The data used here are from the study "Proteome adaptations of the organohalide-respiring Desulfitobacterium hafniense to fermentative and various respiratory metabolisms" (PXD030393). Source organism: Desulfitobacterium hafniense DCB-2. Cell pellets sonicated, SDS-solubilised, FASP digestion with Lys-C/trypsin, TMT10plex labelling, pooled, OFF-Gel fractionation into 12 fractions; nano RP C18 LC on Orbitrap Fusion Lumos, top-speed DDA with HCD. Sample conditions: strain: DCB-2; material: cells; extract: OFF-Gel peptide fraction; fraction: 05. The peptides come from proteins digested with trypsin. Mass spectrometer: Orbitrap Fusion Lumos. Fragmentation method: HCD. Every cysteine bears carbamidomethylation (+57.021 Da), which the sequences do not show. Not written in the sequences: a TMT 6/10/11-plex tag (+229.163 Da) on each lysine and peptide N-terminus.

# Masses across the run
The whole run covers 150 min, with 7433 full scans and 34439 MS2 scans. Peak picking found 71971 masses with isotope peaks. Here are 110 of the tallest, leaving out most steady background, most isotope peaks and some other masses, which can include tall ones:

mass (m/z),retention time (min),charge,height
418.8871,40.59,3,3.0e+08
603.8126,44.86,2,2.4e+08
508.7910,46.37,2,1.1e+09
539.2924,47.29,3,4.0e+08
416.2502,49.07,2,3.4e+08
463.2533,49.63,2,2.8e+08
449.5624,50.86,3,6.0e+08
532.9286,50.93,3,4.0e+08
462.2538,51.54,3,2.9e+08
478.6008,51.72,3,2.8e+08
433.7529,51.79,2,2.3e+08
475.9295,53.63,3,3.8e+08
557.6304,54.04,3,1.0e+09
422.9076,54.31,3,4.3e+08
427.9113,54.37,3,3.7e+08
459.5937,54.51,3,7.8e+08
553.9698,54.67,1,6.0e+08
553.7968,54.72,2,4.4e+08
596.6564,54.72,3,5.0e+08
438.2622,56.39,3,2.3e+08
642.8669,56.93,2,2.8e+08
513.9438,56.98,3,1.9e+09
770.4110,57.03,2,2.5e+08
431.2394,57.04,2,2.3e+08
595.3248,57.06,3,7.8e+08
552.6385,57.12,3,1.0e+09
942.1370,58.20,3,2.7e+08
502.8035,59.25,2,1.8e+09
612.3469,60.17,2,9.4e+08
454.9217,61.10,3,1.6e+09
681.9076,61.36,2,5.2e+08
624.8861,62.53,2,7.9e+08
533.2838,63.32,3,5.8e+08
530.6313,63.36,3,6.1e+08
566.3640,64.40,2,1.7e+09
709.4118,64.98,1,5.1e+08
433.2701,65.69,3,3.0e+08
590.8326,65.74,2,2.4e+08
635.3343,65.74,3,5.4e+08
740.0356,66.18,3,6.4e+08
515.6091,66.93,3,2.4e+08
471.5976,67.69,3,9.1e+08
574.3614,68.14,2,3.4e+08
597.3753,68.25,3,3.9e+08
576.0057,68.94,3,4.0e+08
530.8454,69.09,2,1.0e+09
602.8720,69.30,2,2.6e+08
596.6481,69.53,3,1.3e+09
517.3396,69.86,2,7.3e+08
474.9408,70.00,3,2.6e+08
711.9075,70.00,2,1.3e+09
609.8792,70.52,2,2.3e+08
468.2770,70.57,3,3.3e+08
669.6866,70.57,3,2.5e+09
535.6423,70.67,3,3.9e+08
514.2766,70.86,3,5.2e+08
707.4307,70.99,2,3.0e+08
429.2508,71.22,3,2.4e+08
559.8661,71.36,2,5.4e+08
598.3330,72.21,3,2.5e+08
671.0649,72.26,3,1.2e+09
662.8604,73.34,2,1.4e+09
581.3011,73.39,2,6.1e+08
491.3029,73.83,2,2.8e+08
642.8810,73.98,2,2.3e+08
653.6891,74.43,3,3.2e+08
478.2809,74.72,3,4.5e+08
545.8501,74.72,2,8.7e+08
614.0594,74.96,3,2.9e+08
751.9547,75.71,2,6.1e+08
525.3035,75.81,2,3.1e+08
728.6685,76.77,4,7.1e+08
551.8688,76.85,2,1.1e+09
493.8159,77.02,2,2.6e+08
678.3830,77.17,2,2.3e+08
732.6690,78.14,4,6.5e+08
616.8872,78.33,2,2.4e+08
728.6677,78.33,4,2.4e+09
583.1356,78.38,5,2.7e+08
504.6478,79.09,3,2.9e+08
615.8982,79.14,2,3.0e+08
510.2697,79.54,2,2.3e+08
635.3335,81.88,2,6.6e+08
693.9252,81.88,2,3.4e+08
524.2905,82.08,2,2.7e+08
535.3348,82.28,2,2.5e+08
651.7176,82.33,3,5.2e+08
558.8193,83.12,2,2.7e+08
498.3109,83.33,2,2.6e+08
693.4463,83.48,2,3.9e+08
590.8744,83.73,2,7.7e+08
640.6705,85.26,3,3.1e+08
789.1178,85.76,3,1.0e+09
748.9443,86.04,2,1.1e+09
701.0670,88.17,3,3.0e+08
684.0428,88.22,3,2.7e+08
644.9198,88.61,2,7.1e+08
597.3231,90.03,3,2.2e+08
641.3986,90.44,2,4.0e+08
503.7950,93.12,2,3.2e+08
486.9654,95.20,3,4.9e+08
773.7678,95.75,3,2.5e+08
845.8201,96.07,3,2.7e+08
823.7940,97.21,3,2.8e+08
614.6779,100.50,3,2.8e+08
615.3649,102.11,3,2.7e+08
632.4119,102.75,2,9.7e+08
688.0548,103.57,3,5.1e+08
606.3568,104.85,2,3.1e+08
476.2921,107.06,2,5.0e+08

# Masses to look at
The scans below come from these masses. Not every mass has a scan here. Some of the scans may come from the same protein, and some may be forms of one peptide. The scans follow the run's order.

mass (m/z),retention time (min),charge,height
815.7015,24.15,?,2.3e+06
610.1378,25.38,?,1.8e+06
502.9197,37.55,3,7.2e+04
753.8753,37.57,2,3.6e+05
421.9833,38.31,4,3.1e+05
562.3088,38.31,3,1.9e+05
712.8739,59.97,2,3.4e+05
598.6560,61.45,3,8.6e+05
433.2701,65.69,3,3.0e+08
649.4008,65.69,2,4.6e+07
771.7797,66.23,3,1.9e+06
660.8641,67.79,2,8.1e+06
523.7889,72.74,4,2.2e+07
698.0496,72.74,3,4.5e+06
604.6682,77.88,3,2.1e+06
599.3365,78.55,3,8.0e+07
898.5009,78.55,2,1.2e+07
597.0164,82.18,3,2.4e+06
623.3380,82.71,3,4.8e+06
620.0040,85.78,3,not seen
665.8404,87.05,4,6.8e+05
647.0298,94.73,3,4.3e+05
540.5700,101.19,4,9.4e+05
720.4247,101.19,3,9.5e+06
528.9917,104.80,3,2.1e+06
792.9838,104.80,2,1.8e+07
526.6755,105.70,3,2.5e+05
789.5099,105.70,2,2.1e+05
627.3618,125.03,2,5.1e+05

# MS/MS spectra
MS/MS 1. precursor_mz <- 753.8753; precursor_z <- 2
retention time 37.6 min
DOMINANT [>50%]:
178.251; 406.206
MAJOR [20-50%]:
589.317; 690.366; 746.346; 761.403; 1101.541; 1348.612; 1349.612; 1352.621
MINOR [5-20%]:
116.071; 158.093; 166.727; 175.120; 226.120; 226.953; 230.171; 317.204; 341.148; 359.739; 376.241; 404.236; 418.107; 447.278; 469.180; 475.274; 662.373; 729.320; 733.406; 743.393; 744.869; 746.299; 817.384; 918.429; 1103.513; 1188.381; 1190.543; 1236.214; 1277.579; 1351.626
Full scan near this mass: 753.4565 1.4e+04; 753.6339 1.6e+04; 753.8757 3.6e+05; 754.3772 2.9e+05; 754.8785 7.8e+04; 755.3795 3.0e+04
ID: SSANTAPQDSGSR 0.99
Protein: DUF4349 domain-containing protein (Dhaf_2837, B8FXE2)
Assigned peaks:
  175.120 y1 +R
  406.206 y4 +SGS
  746.346 y7 +PQD
  817.384 y8 +A
  918.429 y9 +T
  1103.513 y11 +AN
  1190.543 y12 +S
  317.204 b1 +S
  404.236 b2 +S
  475.274 b3 +A
  589.317 b4 +N
  690.366 b5 +T
  761.403 b6 +A
  1101.541 b9 +PQD
  158.093 y1-NH3
  729.320 y7-NH3
  743.393 b6-H2O
  376.241 a2
  447.278 a3
  662.373 a5
  733.406 a6
  744.869 precursor-H2O(2+)
  226.120 int(PQ)
  341.148 int(PQD)
  230.171 tag ion

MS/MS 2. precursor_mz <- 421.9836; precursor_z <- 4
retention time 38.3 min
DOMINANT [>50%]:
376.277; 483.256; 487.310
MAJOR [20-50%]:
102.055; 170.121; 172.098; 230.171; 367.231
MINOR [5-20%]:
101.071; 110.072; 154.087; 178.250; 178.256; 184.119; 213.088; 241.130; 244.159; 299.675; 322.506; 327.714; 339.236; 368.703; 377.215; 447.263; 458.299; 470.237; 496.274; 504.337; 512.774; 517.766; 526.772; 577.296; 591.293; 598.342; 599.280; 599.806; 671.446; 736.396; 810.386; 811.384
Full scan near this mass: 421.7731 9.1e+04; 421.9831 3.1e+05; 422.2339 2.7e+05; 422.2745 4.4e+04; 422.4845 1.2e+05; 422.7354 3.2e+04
ID: HETRPDSEQK 0.99
Protein: DUF4349 domain-containing protein (Dhaf_2837, B8FXE2)
Assigned peaks:
  376.277 y1 +K
  504.337 y2 +Q
  367.231 b1 +H
  184.119 b1(2+)
  496.274 b2 +E
  377.215 b4(2+) +TR
  483.256 b6(2+) +PD
  322.506 b6(3+)
  526.772 b7(2+) +S
  591.293 b8(2+) +E
  487.310 y2-NH3
  244.159 y2-NH3(2+)
  736.396 b4-NH3
  368.703 b4-NH3(2+)
  517.766 b7-H2O(2+)
  339.236 a1
  213.088 int(PD)
  470.237 int(TRPD)
  101.071 imm. Q
  102.055 imm. E
  110.072 imm. H
  230.171 tag ion

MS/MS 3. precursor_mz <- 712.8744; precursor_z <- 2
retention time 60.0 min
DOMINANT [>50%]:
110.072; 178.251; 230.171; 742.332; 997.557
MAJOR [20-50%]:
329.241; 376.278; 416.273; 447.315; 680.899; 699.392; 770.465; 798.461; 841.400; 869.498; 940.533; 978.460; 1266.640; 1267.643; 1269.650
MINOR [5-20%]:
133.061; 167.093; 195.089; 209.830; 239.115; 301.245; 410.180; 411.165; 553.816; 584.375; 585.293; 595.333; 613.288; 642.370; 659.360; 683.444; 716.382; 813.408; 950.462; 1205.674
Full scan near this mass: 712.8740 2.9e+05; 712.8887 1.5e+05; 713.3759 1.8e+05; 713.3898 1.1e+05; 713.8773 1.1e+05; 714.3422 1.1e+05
ID: VSPEGVAAGHTGN 0.99
Protein: Threonylcarbamoyladenosine tRNA methylthiotransferase MtaB (Dhaf_4295, B8FUN0)
Assigned peaks:
  133.061 y1 +N
  329.241 b1 +V
  416.273 b2 +S
  642.370 b4 +PE
  699.392 b5 +G
  798.461 b6 +V
  869.498 b7 +A
  940.533 b8 +A
  997.557 b9 +G
  410.180 y4-H2O
  411.165 y4-NH3
  301.245 a1
  770.465 a6
  167.093 int(GH-CO)
  195.089 int(GH)
  239.115 int(HT)
  110.072 imm. H
  230.171 tag ion

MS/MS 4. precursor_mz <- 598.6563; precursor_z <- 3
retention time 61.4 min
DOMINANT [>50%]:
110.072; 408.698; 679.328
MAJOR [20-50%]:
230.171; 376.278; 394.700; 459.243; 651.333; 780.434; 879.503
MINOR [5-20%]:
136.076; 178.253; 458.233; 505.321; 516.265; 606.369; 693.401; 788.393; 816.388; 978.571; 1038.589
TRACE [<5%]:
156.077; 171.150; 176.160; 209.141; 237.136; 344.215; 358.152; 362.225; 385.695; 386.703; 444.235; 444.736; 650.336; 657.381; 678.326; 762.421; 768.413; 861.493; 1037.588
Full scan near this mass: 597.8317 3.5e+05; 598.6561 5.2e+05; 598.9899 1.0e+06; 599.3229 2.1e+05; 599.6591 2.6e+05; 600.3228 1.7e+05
ID: NN[+0.9840]GYHVVSSTEK 0.99
Protein: Threonylcarbamoyladenosine tRNA methylthiotransferase MtaB (Dhaf_4295, B8FUN0)
Assigned peaks:
  376.278 y1 +K
  505.321 y2 +E
  606.369 y3 +T
  693.401 y4 +S
  780.434 y5 +S
  879.503 y6 +V
  978.571 y7 +V
  344.215 b1 +N
  459.243 b2 +N[+0.9840]
  516.265 b3 +G
  679.328 b4 +Y
  816.388 b5 +H
  408.698 b5(2+)
  458.233 b6(2+) +V
  762.421 y5-H2O
  861.493 y6-H2O
  651.333 a4
  788.393 a5
  209.141 int(HV-CO)
  237.136 int(HV)
  358.152 int(GYH)
  110.072 imm. H
  136.076 imm. Y
  230.171 tag ion

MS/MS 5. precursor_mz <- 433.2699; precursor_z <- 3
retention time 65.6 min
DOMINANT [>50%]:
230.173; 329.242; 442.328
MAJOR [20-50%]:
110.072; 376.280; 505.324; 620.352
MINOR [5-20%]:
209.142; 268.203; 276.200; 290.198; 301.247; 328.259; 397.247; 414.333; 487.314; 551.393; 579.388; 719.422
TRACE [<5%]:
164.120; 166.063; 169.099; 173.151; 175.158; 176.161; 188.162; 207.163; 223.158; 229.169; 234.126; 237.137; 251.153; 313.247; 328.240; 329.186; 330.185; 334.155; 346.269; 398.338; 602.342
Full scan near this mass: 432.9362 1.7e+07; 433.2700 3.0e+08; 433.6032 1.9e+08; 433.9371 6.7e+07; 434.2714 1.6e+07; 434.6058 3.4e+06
ID: VIHVDEK 0.99
Protein: RNA binding S1 domain protein (Dhaf_0142, B8FZC7)
Assigned peaks:
  376.280 y1 +K
  505.324 y2 +E
  620.352 y3 +D
  719.422 y4 +V
  329.242 b1 +V
  442.328 b2 +I
  579.388 b3 +H
  290.198 b3(2+)
  397.247 b5(2+) +VD
  487.314 y2-H2O
  602.342 y3-H2O
  301.247 a1
  414.333 a2
  551.393 a3
  209.142 int(HV-CO)
  223.158 int(IH-CO)
  237.137 int(HV)
  251.153 int(IH)
  110.072 imm. H
  230.173 tag ion

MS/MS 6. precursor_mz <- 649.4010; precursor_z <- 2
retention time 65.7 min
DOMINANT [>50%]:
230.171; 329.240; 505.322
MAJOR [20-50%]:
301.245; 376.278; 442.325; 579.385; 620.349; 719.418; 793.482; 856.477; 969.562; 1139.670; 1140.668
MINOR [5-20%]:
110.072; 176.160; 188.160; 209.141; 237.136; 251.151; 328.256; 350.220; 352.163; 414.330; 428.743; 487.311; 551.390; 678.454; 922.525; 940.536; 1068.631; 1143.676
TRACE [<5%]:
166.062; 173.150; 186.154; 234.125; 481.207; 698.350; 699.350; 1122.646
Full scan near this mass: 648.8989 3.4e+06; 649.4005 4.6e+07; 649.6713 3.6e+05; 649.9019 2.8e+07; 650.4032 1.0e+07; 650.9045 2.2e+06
The same neutral mass as scan 5, at another charge and at about the same time. Recurring here: scan 5's b1, b2, b3, y1, y2, y3 and y4.
ID: VIHVDEK 0.99
Protein: RNA binding S1 domain protein (Dhaf_0142, B8FZC7)
Assigned peaks:
  376.278 y1 +K
  505.322 y2 +E
  620.349 y3 +D
  719.418 y4 +V
  856.477 y5 +H
  428.743 y5(2+)
  969.562 y6 +I
  329.240 b1 +V
  442.325 b2 +I
  579.385 b3 +H
  678.454 b4 +V
  793.482 b5 +D
  922.525 b6 +E
  487.311 y2-H2O
  301.245 a1
  414.330 a2
  551.390 a3
  209.141 int(HV-CO)
  237.136 int(HV)
  251.151 int(IH)
  350.220 int(IHV)
  352.163 int(HVD)
  481.207 int(HVDE)
  110.072 imm. H
  230.171 tag ion

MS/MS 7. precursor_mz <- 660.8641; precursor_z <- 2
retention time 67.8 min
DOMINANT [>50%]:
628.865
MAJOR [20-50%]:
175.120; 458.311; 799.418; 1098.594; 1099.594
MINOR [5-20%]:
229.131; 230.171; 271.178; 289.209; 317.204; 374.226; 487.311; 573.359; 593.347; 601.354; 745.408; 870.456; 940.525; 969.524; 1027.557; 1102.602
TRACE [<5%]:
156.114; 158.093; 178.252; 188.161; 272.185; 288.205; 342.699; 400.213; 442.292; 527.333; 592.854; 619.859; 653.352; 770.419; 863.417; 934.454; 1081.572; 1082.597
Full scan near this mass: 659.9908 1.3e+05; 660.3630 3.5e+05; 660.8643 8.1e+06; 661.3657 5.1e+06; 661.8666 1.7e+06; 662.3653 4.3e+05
ID: SGINM[+15.9949]DAVLR 0.99
Protein: UPF0210 protein Dhaf_1127 (Dhaf_1127, B8FZW3)
Assigned peaks:
  175.120 y1 +R
  288.205 y2 +L
  458.311 y4 +AV
  317.204 b1 +S
  374.226 b2 +G
  487.311 b3 +I
  601.354 b4 +N
  863.417 b6 +M[+15.9949]D
  934.454 b7 +A
  158.093 y1-NH3
  271.178 y2-NH3
  770.419 y7-CH4SO
  940.525 y9-CH4SO
  799.418 b6-CH4SO
  870.456 b7-CH4SO
  969.524 b8-CH4SO
  289.209 a1
  573.359 a4
  628.865 precursor-CH4SO(2+)
  230.171 tag ion

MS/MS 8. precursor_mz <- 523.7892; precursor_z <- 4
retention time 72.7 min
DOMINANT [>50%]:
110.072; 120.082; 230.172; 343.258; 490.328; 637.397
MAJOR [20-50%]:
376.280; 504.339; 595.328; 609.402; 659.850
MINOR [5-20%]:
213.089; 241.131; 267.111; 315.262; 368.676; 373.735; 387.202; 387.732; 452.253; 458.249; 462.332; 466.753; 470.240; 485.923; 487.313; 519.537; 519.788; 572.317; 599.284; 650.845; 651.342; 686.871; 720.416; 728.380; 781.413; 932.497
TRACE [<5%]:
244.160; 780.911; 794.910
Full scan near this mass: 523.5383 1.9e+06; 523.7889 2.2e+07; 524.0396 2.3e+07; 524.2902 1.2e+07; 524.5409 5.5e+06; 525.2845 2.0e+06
Against scan 2, this peptide measures about 407.22 Da heavier. The peaks in common include scan 2's y1 and y2. Moved by the same mass, divided by the ion's charge: that scan's b1(2+) to 387.732 (b4(2+) here), b6(2+) to 686.871 (b9(2+) here), b6(3+) to 458.249 (b9(3+) here), b8(2+) to 794.910 (b11(2+) here).
ID: LFFHETRPDSEQK 0.99
Protein: DUF4349 domain-containing protein (Dhaf_2837, B8FXE2)
Assigned peaks:
  376.280 y1 +K
  504.339 y2 +Q
  720.416 y4 +SE
  932.497 y6 +PD
  466.753 y6(2+)
  595.328 y8(2+) +TR
  659.850 y9(2+) +E
  728.380 y10(2+) +H
  485.923 y10(3+)
  343.258 b1 +L
  490.328 b2 +F
  637.397 b3 +F
  387.732 b4(2+) +H
  452.253 b5(2+) +E
  686.871 b9(2+)
  458.249 b9(3+)
  794.910 b11(2+) +SE
  487.313 y2-NH3
  244.160 y2-NH3(2+)
  650.845 y9-H2O(2+)
  651.342 y9-NH3(2+)
  572.317 b7-NH3(2+)
  315.262 a1
  462.332 a2
  609.402 a3
  519.537 precursor-NH3(4+)
  213.089 int(PD)
  267.111 int(HE)
  387.202 int(ETR)
  470.240 int(TRPD)
  110.072 imm. H
  120.082 imm. F
  230.172 tag ion
  519.788 precursor-NH3(4+) M+1

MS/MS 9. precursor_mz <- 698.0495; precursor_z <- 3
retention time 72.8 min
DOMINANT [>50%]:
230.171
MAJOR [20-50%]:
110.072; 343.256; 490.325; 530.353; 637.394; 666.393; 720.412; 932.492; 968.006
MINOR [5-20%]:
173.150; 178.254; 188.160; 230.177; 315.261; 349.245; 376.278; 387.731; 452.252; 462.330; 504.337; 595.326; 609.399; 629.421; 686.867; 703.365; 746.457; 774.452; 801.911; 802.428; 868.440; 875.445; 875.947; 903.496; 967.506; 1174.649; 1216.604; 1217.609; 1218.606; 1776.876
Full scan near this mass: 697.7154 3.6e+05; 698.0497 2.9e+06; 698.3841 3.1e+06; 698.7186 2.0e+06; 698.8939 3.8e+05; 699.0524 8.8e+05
Same neutral mass as scan 8, at another charge and at about the same time. Shared peaks include scan 8's b4(2+), b5(2+), b9(2+), y1, y2, y4, y6 and y8(2+).
ID: LFFHETRPDSEQK 0.99
Protein: DUF4349 domain-containing protein (Dhaf_2837, B8FXE2)
Assigned peaks:
  376.278 y1 +K
  504.337 y2 +Q
  720.412 y4 +SE
  932.492 y6 +PD
  595.326 y8(2+) +TR
  801.911 y11(2+) +FHE
  875.445 y12(2+) +F
  343.256 b1 +L
  490.325 b2 +F
  637.394 b3 +F
  774.452 b4 +H
  387.731 b4(2+)
  903.496 b5 +E
  452.252 b5(2+)
  686.867 b9(2+)
  315.261 a1
  462.330 a2
  609.399 a3
  746.457 a4
  110.072 imm. H
  230.171 tag ion
  875.947 y12(2+) M+1

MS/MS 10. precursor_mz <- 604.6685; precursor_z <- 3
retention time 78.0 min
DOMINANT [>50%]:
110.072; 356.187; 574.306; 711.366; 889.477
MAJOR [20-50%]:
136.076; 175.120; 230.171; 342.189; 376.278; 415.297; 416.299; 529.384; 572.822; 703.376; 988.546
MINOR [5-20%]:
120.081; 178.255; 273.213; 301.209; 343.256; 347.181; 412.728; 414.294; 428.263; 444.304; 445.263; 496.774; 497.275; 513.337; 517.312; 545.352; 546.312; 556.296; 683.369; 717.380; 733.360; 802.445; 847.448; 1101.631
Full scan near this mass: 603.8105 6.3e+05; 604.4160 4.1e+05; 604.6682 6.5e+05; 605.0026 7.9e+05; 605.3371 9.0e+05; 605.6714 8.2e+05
ID: unidentified

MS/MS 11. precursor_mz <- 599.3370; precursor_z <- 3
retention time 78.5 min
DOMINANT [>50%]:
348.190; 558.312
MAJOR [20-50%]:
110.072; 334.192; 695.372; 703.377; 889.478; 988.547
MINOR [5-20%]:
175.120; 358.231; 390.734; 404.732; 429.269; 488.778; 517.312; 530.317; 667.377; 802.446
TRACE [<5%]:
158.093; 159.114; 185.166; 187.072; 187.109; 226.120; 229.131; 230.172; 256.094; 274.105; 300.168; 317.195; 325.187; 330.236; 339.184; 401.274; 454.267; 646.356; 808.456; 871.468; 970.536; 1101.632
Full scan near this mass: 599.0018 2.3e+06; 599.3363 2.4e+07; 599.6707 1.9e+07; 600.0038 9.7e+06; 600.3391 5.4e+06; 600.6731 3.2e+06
ID: QAEHLVSVGESLAAR 0.99
Protein: UPF0210 protein Dhaf_1127 (Dhaf_1127, B8FZW3)
Assigned peaks:
  175.120 y1 +R
  317.195 y3 +AA
  517.312 y5 +SL
  646.356 y6 +E
  703.377 y7 +G
  802.446 y8 +V
  889.478 y9 +S
  988.547 y10 +V
  1101.632 y11 +L
  358.231 b1 +Q
  429.269 b2 +A
  558.312 b3 +E
  695.372 b4 +H
  348.190 b4(2+)
  808.456 b5 +L
  404.732 b5(2+)
  454.267 b6(2+) +V
  158.093 y1-NH3
  229.131 y2-NH3
  300.168 y3-NH3
  871.468 y9-H2O
  970.536 y10-H2O
  339.184 b4-H2O(2+)
  488.778 b7-H2O(2+)
  330.236 a1
  401.274 a2
  530.317 a3
  667.377 a4
  159.114 int(VS-CO)
  187.072 int(GE)
  187.109 int(VS)
  256.094 int(GES-H2O)
  274.105 int(GES)
  110.072 imm. H
  230.172 tag ion

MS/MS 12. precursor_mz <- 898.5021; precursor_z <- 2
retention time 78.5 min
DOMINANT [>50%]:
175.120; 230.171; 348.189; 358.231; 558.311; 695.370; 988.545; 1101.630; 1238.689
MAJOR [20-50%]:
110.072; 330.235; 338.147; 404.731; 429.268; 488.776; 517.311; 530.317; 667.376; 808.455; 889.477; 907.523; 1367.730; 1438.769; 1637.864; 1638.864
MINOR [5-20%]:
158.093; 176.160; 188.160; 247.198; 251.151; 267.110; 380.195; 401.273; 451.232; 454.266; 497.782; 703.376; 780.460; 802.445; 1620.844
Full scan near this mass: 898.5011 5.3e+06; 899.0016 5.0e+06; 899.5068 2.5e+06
The same neutral mass as scan 11, at another charge and at about the same time. The peaks in common include scan 11's b5, y1, y5, y7, y8, y9, y10 and y11.
ID: QAEHLVSVGESLAAR 0.99
Protein: UPF0210 protein Dhaf_1127 (Dhaf_1127, B8FZW3)
Assigned peaks:
  175.120 y1 +R
  517.311 y5
  703.376 y7 +GE
  802.445 y8 +V
  889.477 y9 +S
  988.545 y10 +V
  1101.630 y11 +L
  1238.689 y12 +H
  1367.730 y13 +E
  1438.769 y14 +A
  358.231 b1 +Q
  429.268 b2 +A
  558.311 b3 +E
  695.370 b4 +H
  808.455 b5 +L
  907.523 b6 +V
  497.782 b7(2+) +S
  158.093 y1-NH3
  488.776 b7-H2O(2+)
  330.235 a1
  401.273 a2
  530.317 a3
  667.376 a4
  780.460 a5
  251.151 int(HL)
  267.110 int(EH)
  338.147 int(AEH)
  380.195 int(EHL)
  451.232 int(AEHL)
  110.072 imm. H
  230.171 tag ion

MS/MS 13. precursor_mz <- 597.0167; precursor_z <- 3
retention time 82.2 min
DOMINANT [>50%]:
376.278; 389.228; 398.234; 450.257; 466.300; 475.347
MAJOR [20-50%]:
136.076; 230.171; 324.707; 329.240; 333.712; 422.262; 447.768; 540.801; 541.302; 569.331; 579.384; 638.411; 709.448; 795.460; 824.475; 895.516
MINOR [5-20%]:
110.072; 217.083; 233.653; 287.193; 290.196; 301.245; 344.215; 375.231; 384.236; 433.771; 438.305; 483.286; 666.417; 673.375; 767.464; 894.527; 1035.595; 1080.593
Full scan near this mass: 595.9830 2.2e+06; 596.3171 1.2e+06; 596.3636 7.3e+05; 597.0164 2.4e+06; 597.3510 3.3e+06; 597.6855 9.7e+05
ID: VHISEVADAYVK 0.99
Protein: RNA binding S1 domain protein (Dhaf_0142, B8FZC7)
Assigned peaks:
  376.278 y1 +K
  475.347 y2 +V
  638.411 y3 +Y
  709.448 y4 +A
  824.475 y5 +D
  895.516 y6 +A
  329.240 b1 +V
  466.300 b2 +H
  233.653 b2(2+)
  579.384 b3 +I
  290.196 b3(2+)
  666.417 b4 +S
  333.712 b4(2+)
  795.460 b5 +E
  398.234 b5(2+)
  894.527 b6 +V
  447.768 b6(2+)
  483.286 b7(2+) +A
  1080.593 b8 +D
  540.801 b8(2+)
  324.707 b4-H2O(2+)
  389.228 b5-H2O(2+)
  301.245 a1
  438.305 a2
  767.464 a5
  217.083 int(SE)
  110.072 imm. H
  136.076 imm. Y
  230.171 tag ion
  541.302 b8(2+) M+1

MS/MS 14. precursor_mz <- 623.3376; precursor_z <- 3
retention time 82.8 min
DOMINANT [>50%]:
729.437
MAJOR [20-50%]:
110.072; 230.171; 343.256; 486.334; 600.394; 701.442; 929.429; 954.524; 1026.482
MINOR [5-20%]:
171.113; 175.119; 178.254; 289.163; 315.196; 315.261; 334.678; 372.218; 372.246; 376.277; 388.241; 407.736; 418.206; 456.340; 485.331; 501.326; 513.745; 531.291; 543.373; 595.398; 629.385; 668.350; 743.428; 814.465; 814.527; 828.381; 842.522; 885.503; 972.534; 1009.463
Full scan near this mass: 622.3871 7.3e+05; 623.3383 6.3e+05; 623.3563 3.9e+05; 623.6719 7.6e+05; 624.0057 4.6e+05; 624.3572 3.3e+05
ID: LLSGEIPTCHLENR 0.99
Protein: histidine kinase (Dhaf_1253, B8G195)
Assigned peaks:
  175.119 y1 +R
  289.163 y2 +N
  418.206 y3 +E
  531.291 y4 +L
  668.350 y5 +H
  334.678 y5(2+)
  828.381 y6 +C
  929.429 y7 +T
  1026.482 y8 +P
  513.745 y8(2+)
  343.256 b1 +L
  456.340 b2 +L
  543.373 b3 +S
  600.394 b4 +G
  729.437 b5 +E
  842.522 b6 +I
  1009.463 y8-NH3
  315.261 a1
  701.442 a5
  814.527 a6
  110.072 imm. H
  230.171 tag ion

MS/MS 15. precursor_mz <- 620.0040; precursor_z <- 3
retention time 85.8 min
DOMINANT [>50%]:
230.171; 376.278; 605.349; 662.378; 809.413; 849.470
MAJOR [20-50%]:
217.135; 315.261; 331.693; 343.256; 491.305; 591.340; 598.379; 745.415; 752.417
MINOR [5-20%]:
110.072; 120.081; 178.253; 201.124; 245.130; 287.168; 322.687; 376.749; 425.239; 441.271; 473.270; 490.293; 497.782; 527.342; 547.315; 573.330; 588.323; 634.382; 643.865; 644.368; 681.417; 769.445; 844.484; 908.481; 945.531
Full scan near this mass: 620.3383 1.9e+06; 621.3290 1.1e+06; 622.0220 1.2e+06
ID: IM[+15.9949]TAM[+15.9949]VTPFNDK 0.99
Protein: 4-hydroxy-tetrahydrodipicolinate synthase (dapA, B8FQY8)
Assigned peaks:
  376.278 y1 +K
  491.305 y2 +D
  605.349 y3 +N
  752.417 y4 +F
  849.470 y5 +P
  425.239 y5(2+)
  343.256 b1 +I
  490.293 b2 +M[+15.9949]
  591.340 b3 +T
  662.378 b4 +A
  809.413 b5 +M[+15.9949]
  908.481 b6 +V
  588.323 y3-NH3
  527.342 b3-CH4SO
  573.330 b3-H2O
  598.379 b4-CH4SO
  644.368 b4-H2O
  745.415 b5-CH4SO
  844.484 b6-CH4SO
  945.531 b7-CH4SO
  315.261 a1
  634.382 a4
  201.124 int(VT)
  217.135 int(PF-CO)
  245.130 int(PF)
  120.081 imm. F
  230.171 tag ion

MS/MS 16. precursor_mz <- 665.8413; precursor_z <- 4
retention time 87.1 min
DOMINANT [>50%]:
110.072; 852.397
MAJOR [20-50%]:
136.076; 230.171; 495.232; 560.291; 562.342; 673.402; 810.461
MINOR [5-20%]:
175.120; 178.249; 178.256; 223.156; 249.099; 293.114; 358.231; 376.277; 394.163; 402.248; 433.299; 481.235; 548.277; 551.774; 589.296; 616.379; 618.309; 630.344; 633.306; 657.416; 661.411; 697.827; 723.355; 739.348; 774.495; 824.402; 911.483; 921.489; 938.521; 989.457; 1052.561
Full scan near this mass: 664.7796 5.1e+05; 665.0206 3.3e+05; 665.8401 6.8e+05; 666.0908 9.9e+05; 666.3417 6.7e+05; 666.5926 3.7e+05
ID: QSDYEHIYETLNQHGTILNR 0.99
Protein: histidine kinase (Dhaf_1253, B8G195)
Assigned peaks:
  175.120 y1 +R
  402.248 y3 +LN
  616.379 y5 +TI
  673.402 y6 +G
  810.461 y7 +H
  938.521 y8 +Q
  1052.561 y9 +N
  358.231 b1 +Q
  560.291 b3 +SD
  723.355 b4 +Y
  852.397 b5 +E
  989.457 b6 +H
  495.232 b6(2+)
  551.774 b7(2+) +I
  633.306 b8(2+) +Y
  697.827 b9(2+) +E
  921.489 y8-NH3
  739.348 b10-H2O(2+)
  824.402 a5
  293.114 int(YE)
  394.163 int(YET)
  110.072 imm. H
  136.076 imm. Y
  230.171 tag ion

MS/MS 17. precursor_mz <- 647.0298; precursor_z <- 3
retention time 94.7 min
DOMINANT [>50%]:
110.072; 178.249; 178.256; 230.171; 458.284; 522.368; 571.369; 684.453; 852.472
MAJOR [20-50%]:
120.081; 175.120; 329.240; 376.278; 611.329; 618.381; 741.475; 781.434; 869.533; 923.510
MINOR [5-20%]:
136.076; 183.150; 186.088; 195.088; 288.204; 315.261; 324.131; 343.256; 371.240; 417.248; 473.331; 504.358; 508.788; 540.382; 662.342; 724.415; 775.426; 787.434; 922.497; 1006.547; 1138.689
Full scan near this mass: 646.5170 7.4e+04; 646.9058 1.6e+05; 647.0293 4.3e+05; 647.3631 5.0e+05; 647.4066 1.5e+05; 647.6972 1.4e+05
ID: LDLIGQM[+15.9949]AAGIGHEIR 0.99
Protein: histidine kinase (Dhaf_1253, B8G195)
Assigned peaks:
  175.120 y1 +R
  288.204 y2 +I
  417.248 y3 +E
  611.329 y5 +GH
  724.415 y6 +I
  781.434 y7 +G
  852.472 y8 +A
  923.510 y9 +A
  343.256 b1 +L
  458.284 b2 +D
  571.369 b3 +L
  684.453 b4 +I
  741.475 b5 +G
  869.533 b6 +Q
  1006.547 y10-CH4SO
  315.261 a1
  186.088 int(GQ)
  195.088 int(GH)
  324.131 int(GHE)
  110.072 imm. H
  230.171 tag ion

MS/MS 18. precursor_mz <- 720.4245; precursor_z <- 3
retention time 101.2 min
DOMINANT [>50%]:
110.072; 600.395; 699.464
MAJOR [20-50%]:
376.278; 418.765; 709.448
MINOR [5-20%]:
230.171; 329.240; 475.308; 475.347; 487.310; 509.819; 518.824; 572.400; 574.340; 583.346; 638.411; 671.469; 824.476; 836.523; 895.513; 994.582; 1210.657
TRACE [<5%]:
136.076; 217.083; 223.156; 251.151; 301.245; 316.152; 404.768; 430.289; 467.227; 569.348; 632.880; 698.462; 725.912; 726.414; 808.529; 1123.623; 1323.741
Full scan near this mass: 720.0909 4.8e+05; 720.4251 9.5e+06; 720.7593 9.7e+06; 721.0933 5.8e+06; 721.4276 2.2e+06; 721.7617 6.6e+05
Relative to scan 13, this peptide measures about 370.22 Da heavier. The peaks in common include that scan's b1, y1, y2, y3, y4, y5 and y6. Shifted by that mass, divided by the ion's charge: scan 13's b2 to 836.523 (b6 here), b2(2+) to 418.765 (b6(2+) here), b3(2+) to 475.308 (b7(2+) here), b4(2+) to 518.824 (b8(2+) here), b5(2+) to 583.346 (b9(2+) here).
ID: VTGLVHISEVADAYVK 0.99
Protein: RNA binding S1 domain protein (Dhaf_0142, B8FZC7)
Assigned peaks:
  376.278 y1 +K
  475.347 y2 +V
  638.411 y3 +Y
  709.448 y4 +A
  824.476 y5 +D
  895.513 y6 +A
  994.582 y7 +V
  1123.623 y8 +E
  1210.657 y9 +S
  1323.741 y10 +I
  329.240 b1 +V
  430.289 b2 +T
  487.310 b3 +G
  600.395 b4 +L
  699.464 b5 +V
  836.523 b6 +H
  418.765 b6(2+)
  475.308 b7(2+) +I
  518.824 b8(2+) +S
  583.346 b9(2+) +E
  632.880 b10(2+) +V
  725.912 b12(2+) +AD
  509.819 b8-H2O(2+)
  574.340 b9-H2O(2+)
  301.245 a1
  572.400 a4
  671.469 a5
  808.529 a6
  217.083 int(SE)
  223.156 int(HI-CO)
  251.151 int(HI)
  316.152 int(SEV)
  467.227 int(HISE)
  110.072 imm. H
  136.076 imm. Y
  230.171 tag ion
  726.414 b12(2+) M+1

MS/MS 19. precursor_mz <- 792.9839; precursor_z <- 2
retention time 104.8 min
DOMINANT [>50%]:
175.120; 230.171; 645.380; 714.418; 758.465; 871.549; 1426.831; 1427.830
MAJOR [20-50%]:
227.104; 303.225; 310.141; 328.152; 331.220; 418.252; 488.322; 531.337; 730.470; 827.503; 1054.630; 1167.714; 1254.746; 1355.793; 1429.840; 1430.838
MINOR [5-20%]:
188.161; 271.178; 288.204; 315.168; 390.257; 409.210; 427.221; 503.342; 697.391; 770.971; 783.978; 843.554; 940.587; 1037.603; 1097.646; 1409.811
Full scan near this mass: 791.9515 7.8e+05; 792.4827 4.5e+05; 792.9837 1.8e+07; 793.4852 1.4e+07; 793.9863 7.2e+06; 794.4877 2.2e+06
ID: TSINLLPETVLR 0.99
Protein: 4-hydroxy-tetrahydrodipicolinate synthase (dapA, B8FQY8)
Assigned peaks:
  175.120 y1 +R
  288.204 y2 +L
  488.322 y4 +TV
  714.418 y6 +PE
  827.503 y7 +L
  940.587 y8 +L
  1054.630 y9 +N
  1167.714 y10 +I
  1254.746 y11 +S
  331.220 b1 +T
  418.252 b2 +S
  531.337 b3 +I
  645.380 b4 +N
  758.465 b5 +L
  871.549 b6 +L
  1097.646 b8 +PE
  271.178 y2-NH3
  697.391 y6-NH3
  1037.603 y9-NH3
  303.225 a1
  390.257 a2
  503.342 a3
  730.470 a5
  843.554 a6
  783.978 precursor-H2O(2+)
  227.104 int(PE)
  310.141 int(PET-H2O)
  315.168 int(SIN)
  328.152 int(PET)
  427.221 int(PETV)
  230.171 tag ion

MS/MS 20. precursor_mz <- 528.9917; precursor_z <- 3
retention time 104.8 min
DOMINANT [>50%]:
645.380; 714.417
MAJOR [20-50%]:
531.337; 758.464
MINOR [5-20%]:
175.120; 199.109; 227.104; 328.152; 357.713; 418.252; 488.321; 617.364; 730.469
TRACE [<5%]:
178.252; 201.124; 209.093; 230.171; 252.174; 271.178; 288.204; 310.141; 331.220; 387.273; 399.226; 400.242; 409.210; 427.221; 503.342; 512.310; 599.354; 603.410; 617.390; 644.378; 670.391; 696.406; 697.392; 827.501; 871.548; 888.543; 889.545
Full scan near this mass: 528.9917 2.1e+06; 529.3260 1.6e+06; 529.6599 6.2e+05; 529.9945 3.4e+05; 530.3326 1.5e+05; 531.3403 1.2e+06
Same neutral mass as scan 19, at another charge and at about the same time. Shared peaks include that scan's b4, b5, b6, y1, y2, y4, y6 and y7.
ID: TSINLLPETVLR 0.99
Protein: 4-hydroxy-tetrahydrodipicolinate synthase (dapA, B8FQY8)
Assigned peaks:
  175.120 y1 +R
  288.204 y2 +L
  387.273 y3 +V
  488.321 y4 +T
  617.364 y5 +E
  714.417 y6 +P
  357.713 y6(2+)
  827.501 y7 +L
  331.220 b1 +T
  418.252 b2 +S
  531.337 b3 +I
  645.380 b4 +N
  758.464 b5 +L
  871.548 b6 +L
  271.178 y2-NH3
  599.354 y5-H2O
  696.406 y6-H2O
  697.392 y6-NH3
  400.242 b2-H2O
  503.342 a3
  730.469 a5
  199.109 int(PE-CO)
  201.124 int(SI)
  209.093 int(PE-H2O)
  227.104 int(PE)
  310.141 int(PET-H2O)
  328.152 int(PET)
  427.221 int(PETV)
  230.171 tag ion

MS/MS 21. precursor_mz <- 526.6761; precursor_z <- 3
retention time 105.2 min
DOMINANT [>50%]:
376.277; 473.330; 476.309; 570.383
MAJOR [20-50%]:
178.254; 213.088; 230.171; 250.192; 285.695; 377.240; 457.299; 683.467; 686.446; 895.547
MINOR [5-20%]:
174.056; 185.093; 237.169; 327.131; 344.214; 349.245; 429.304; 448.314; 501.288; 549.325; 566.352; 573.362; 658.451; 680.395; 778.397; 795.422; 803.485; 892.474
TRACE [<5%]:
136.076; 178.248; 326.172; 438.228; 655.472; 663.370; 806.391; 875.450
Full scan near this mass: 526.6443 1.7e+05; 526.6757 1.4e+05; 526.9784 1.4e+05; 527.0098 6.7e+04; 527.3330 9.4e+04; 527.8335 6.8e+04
ID: NILIPDLPPK 0.99
Protein: DUF4349 domain-containing protein (Dhaf_2837, B8FXE2)
Assigned peaks:
  376.277 y1 +K
  473.330 y2 +P
  237.169 y2(2+)
  285.695 y3(2+) +P
  344.214 b1 +N
  457.299 b2 +I
  570.383 b3 +L
  683.467 b4 +I
  895.547 b6 +PD
  429.304 a2
  655.472 a4
  185.093 int(PD-CO)
  213.088 int(PD)
  326.172 int(IPD)
  230.171 tag ion

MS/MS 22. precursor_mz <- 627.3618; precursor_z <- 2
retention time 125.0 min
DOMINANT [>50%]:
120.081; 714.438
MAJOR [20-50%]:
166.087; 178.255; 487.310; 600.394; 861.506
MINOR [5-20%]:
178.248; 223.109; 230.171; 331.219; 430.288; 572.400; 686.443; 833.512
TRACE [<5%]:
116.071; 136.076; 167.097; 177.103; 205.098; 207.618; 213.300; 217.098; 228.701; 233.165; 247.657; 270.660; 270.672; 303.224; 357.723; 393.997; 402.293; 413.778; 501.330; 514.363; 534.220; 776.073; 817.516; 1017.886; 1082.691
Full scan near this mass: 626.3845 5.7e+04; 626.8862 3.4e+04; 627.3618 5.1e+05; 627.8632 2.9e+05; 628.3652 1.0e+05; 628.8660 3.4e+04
ID: TVGINFLGGF 0.99
Protein: UPF0210 protein Dhaf_1127 (Dhaf_1127, B8FZW3)
Assigned peaks:
  166.087 y1 +F
  223.109 y2 +G
  331.219 b1 +T
  430.288 b2 +V
  487.310 b3 +G
  600.394 b4 +I
  714.438 b5 +N
  861.506 b6 +F
  205.098 y2-H2O
  303.224 a1
  402.293 a2
  572.400 a4
  686.443 a5
  833.512 a6
  120.081 imm. F
  230.171 tag ion

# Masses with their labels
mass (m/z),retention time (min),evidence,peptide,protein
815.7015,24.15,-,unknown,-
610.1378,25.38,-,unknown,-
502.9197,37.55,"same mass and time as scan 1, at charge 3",SSANTAPQDSGSR,DUF4349 domain-containing protein (B8FXE2)
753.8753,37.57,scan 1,SSANTAPQDSGSR,DUF4349 domain-containing protein (B8FXE2)
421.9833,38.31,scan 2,HETRPDSEQK,DUF4349 domain-containing protein (B8FXE2)
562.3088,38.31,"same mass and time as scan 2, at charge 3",HETRPDSEQK,DUF4349 domain-containing protein (B8FXE2)
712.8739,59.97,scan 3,VSPEGVAAGHTGN,Threonylcarbamoyladenosine tRNA methylthiotransferase MtaB (B8FUN0)
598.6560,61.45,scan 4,NN[+0.9840]GYHVVSSTEK,Threonylcarbamoyladenosine tRNA methylthiotransferase MtaB (B8FUN0)
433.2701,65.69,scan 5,VIHVDEK,RNA binding S1 domain protein (B8FZC7)
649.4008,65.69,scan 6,VIHVDEK,RNA binding S1 domain protein (B8FZC7)
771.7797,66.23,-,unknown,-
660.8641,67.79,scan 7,SGINM[+15.9949]DAVLR,UPF0210 protein Dhaf_1127 (B8FZW3)
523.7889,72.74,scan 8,LFFHETRPDSEQK,DUF4349 domain-containing protein (B8FXE2)
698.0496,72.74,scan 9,LFFHETRPDSEQK,DUF4349 domain-containing protein (B8FXE2)
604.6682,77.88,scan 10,unknown,-
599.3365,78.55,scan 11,QAEHLVSVGESLAAR,UPF0210 protein Dhaf_1127 (B8FZW3)
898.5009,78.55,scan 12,QAEHLVSVGESLAAR,UPF0210 protein Dhaf_1127 (B8FZW3)
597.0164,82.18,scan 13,VHISEVADAYVK,RNA binding S1 domain protein (B8FZC7)
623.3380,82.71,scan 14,LLSGEIPTCHLENR,histidine kinase (B8G195)
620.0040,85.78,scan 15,IM[+15.9949]TAM[+15.9949]VTPFNDK,dapA
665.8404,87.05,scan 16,QSDYEHIYETLNQHGTILNR,histidine kinase (B8G195)
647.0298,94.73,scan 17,LDLIGQM[+15.9949]AAGIGHEIR,histidine kinase (B8G195)
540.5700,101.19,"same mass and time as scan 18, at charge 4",VTGLVHISEVADAYVK,RNA binding S1 domain protein (B8FZC7)
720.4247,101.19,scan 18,VTGLVHISEVADAYVK,RNA binding S1 domain protein (B8FZC7)
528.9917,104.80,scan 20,TSINLLPETVLR,dapA
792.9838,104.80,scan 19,TSINLLPETVLR,dapA
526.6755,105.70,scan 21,NILIPDLPPK,DUF4349 domain-containing protein (B8FXE2)
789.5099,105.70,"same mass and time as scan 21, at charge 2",NILIPDLPPK,DUF4349 domain-containing protein (B8FXE2)
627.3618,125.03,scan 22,TVGINFLGGF,UPF0210 protein Dhaf_1127 (B8FZW3)

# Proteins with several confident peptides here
- Scans 1, 2, 8, 9 and 21: 4 peptides of DUF4349 domain-containing protein (Dhaf_2837, B8FXE2). These scans cover residues 21-33, 60-69 and 126-138 of its 439 residues.
- Scans 3 and 4: 2 peptides of Threonylcarbamoyladenosine tRNA methylthiotransferase MtaB (Dhaf_4295, B8FUN0). These scans cover residues 35-46 and 394-406 of its 439 residues.
- Scans 5, 6, 13 and 18: 3 peptides of RNA binding S1 domain protein (Dhaf_0142, B8FZC7). These scans cover residues 29-44 and 60-66 of its 128 residues.
- Scans 7, 11, 12 and 22: 3 peptides of UPF0210 protein Dhaf_1127 (Dhaf_1127, B8FZW3). These scans cover residues 55-69, 109-118 and 158-167 of its 455 residues.
- Scans 14, 16 and 17: 3 peptides of histidine kinase (Dhaf_1253, B8G195). These scans cover residues 71-84, 350-369 and 421-436 of its 638 residues.
- Scans 15, 19 and 20: 2 peptides of 4-hydroxy-tetrahydrodipicolinate synthase (dapA, B8FQY8). These scans cover residues 6-17 and 140-151 of its 291 residues.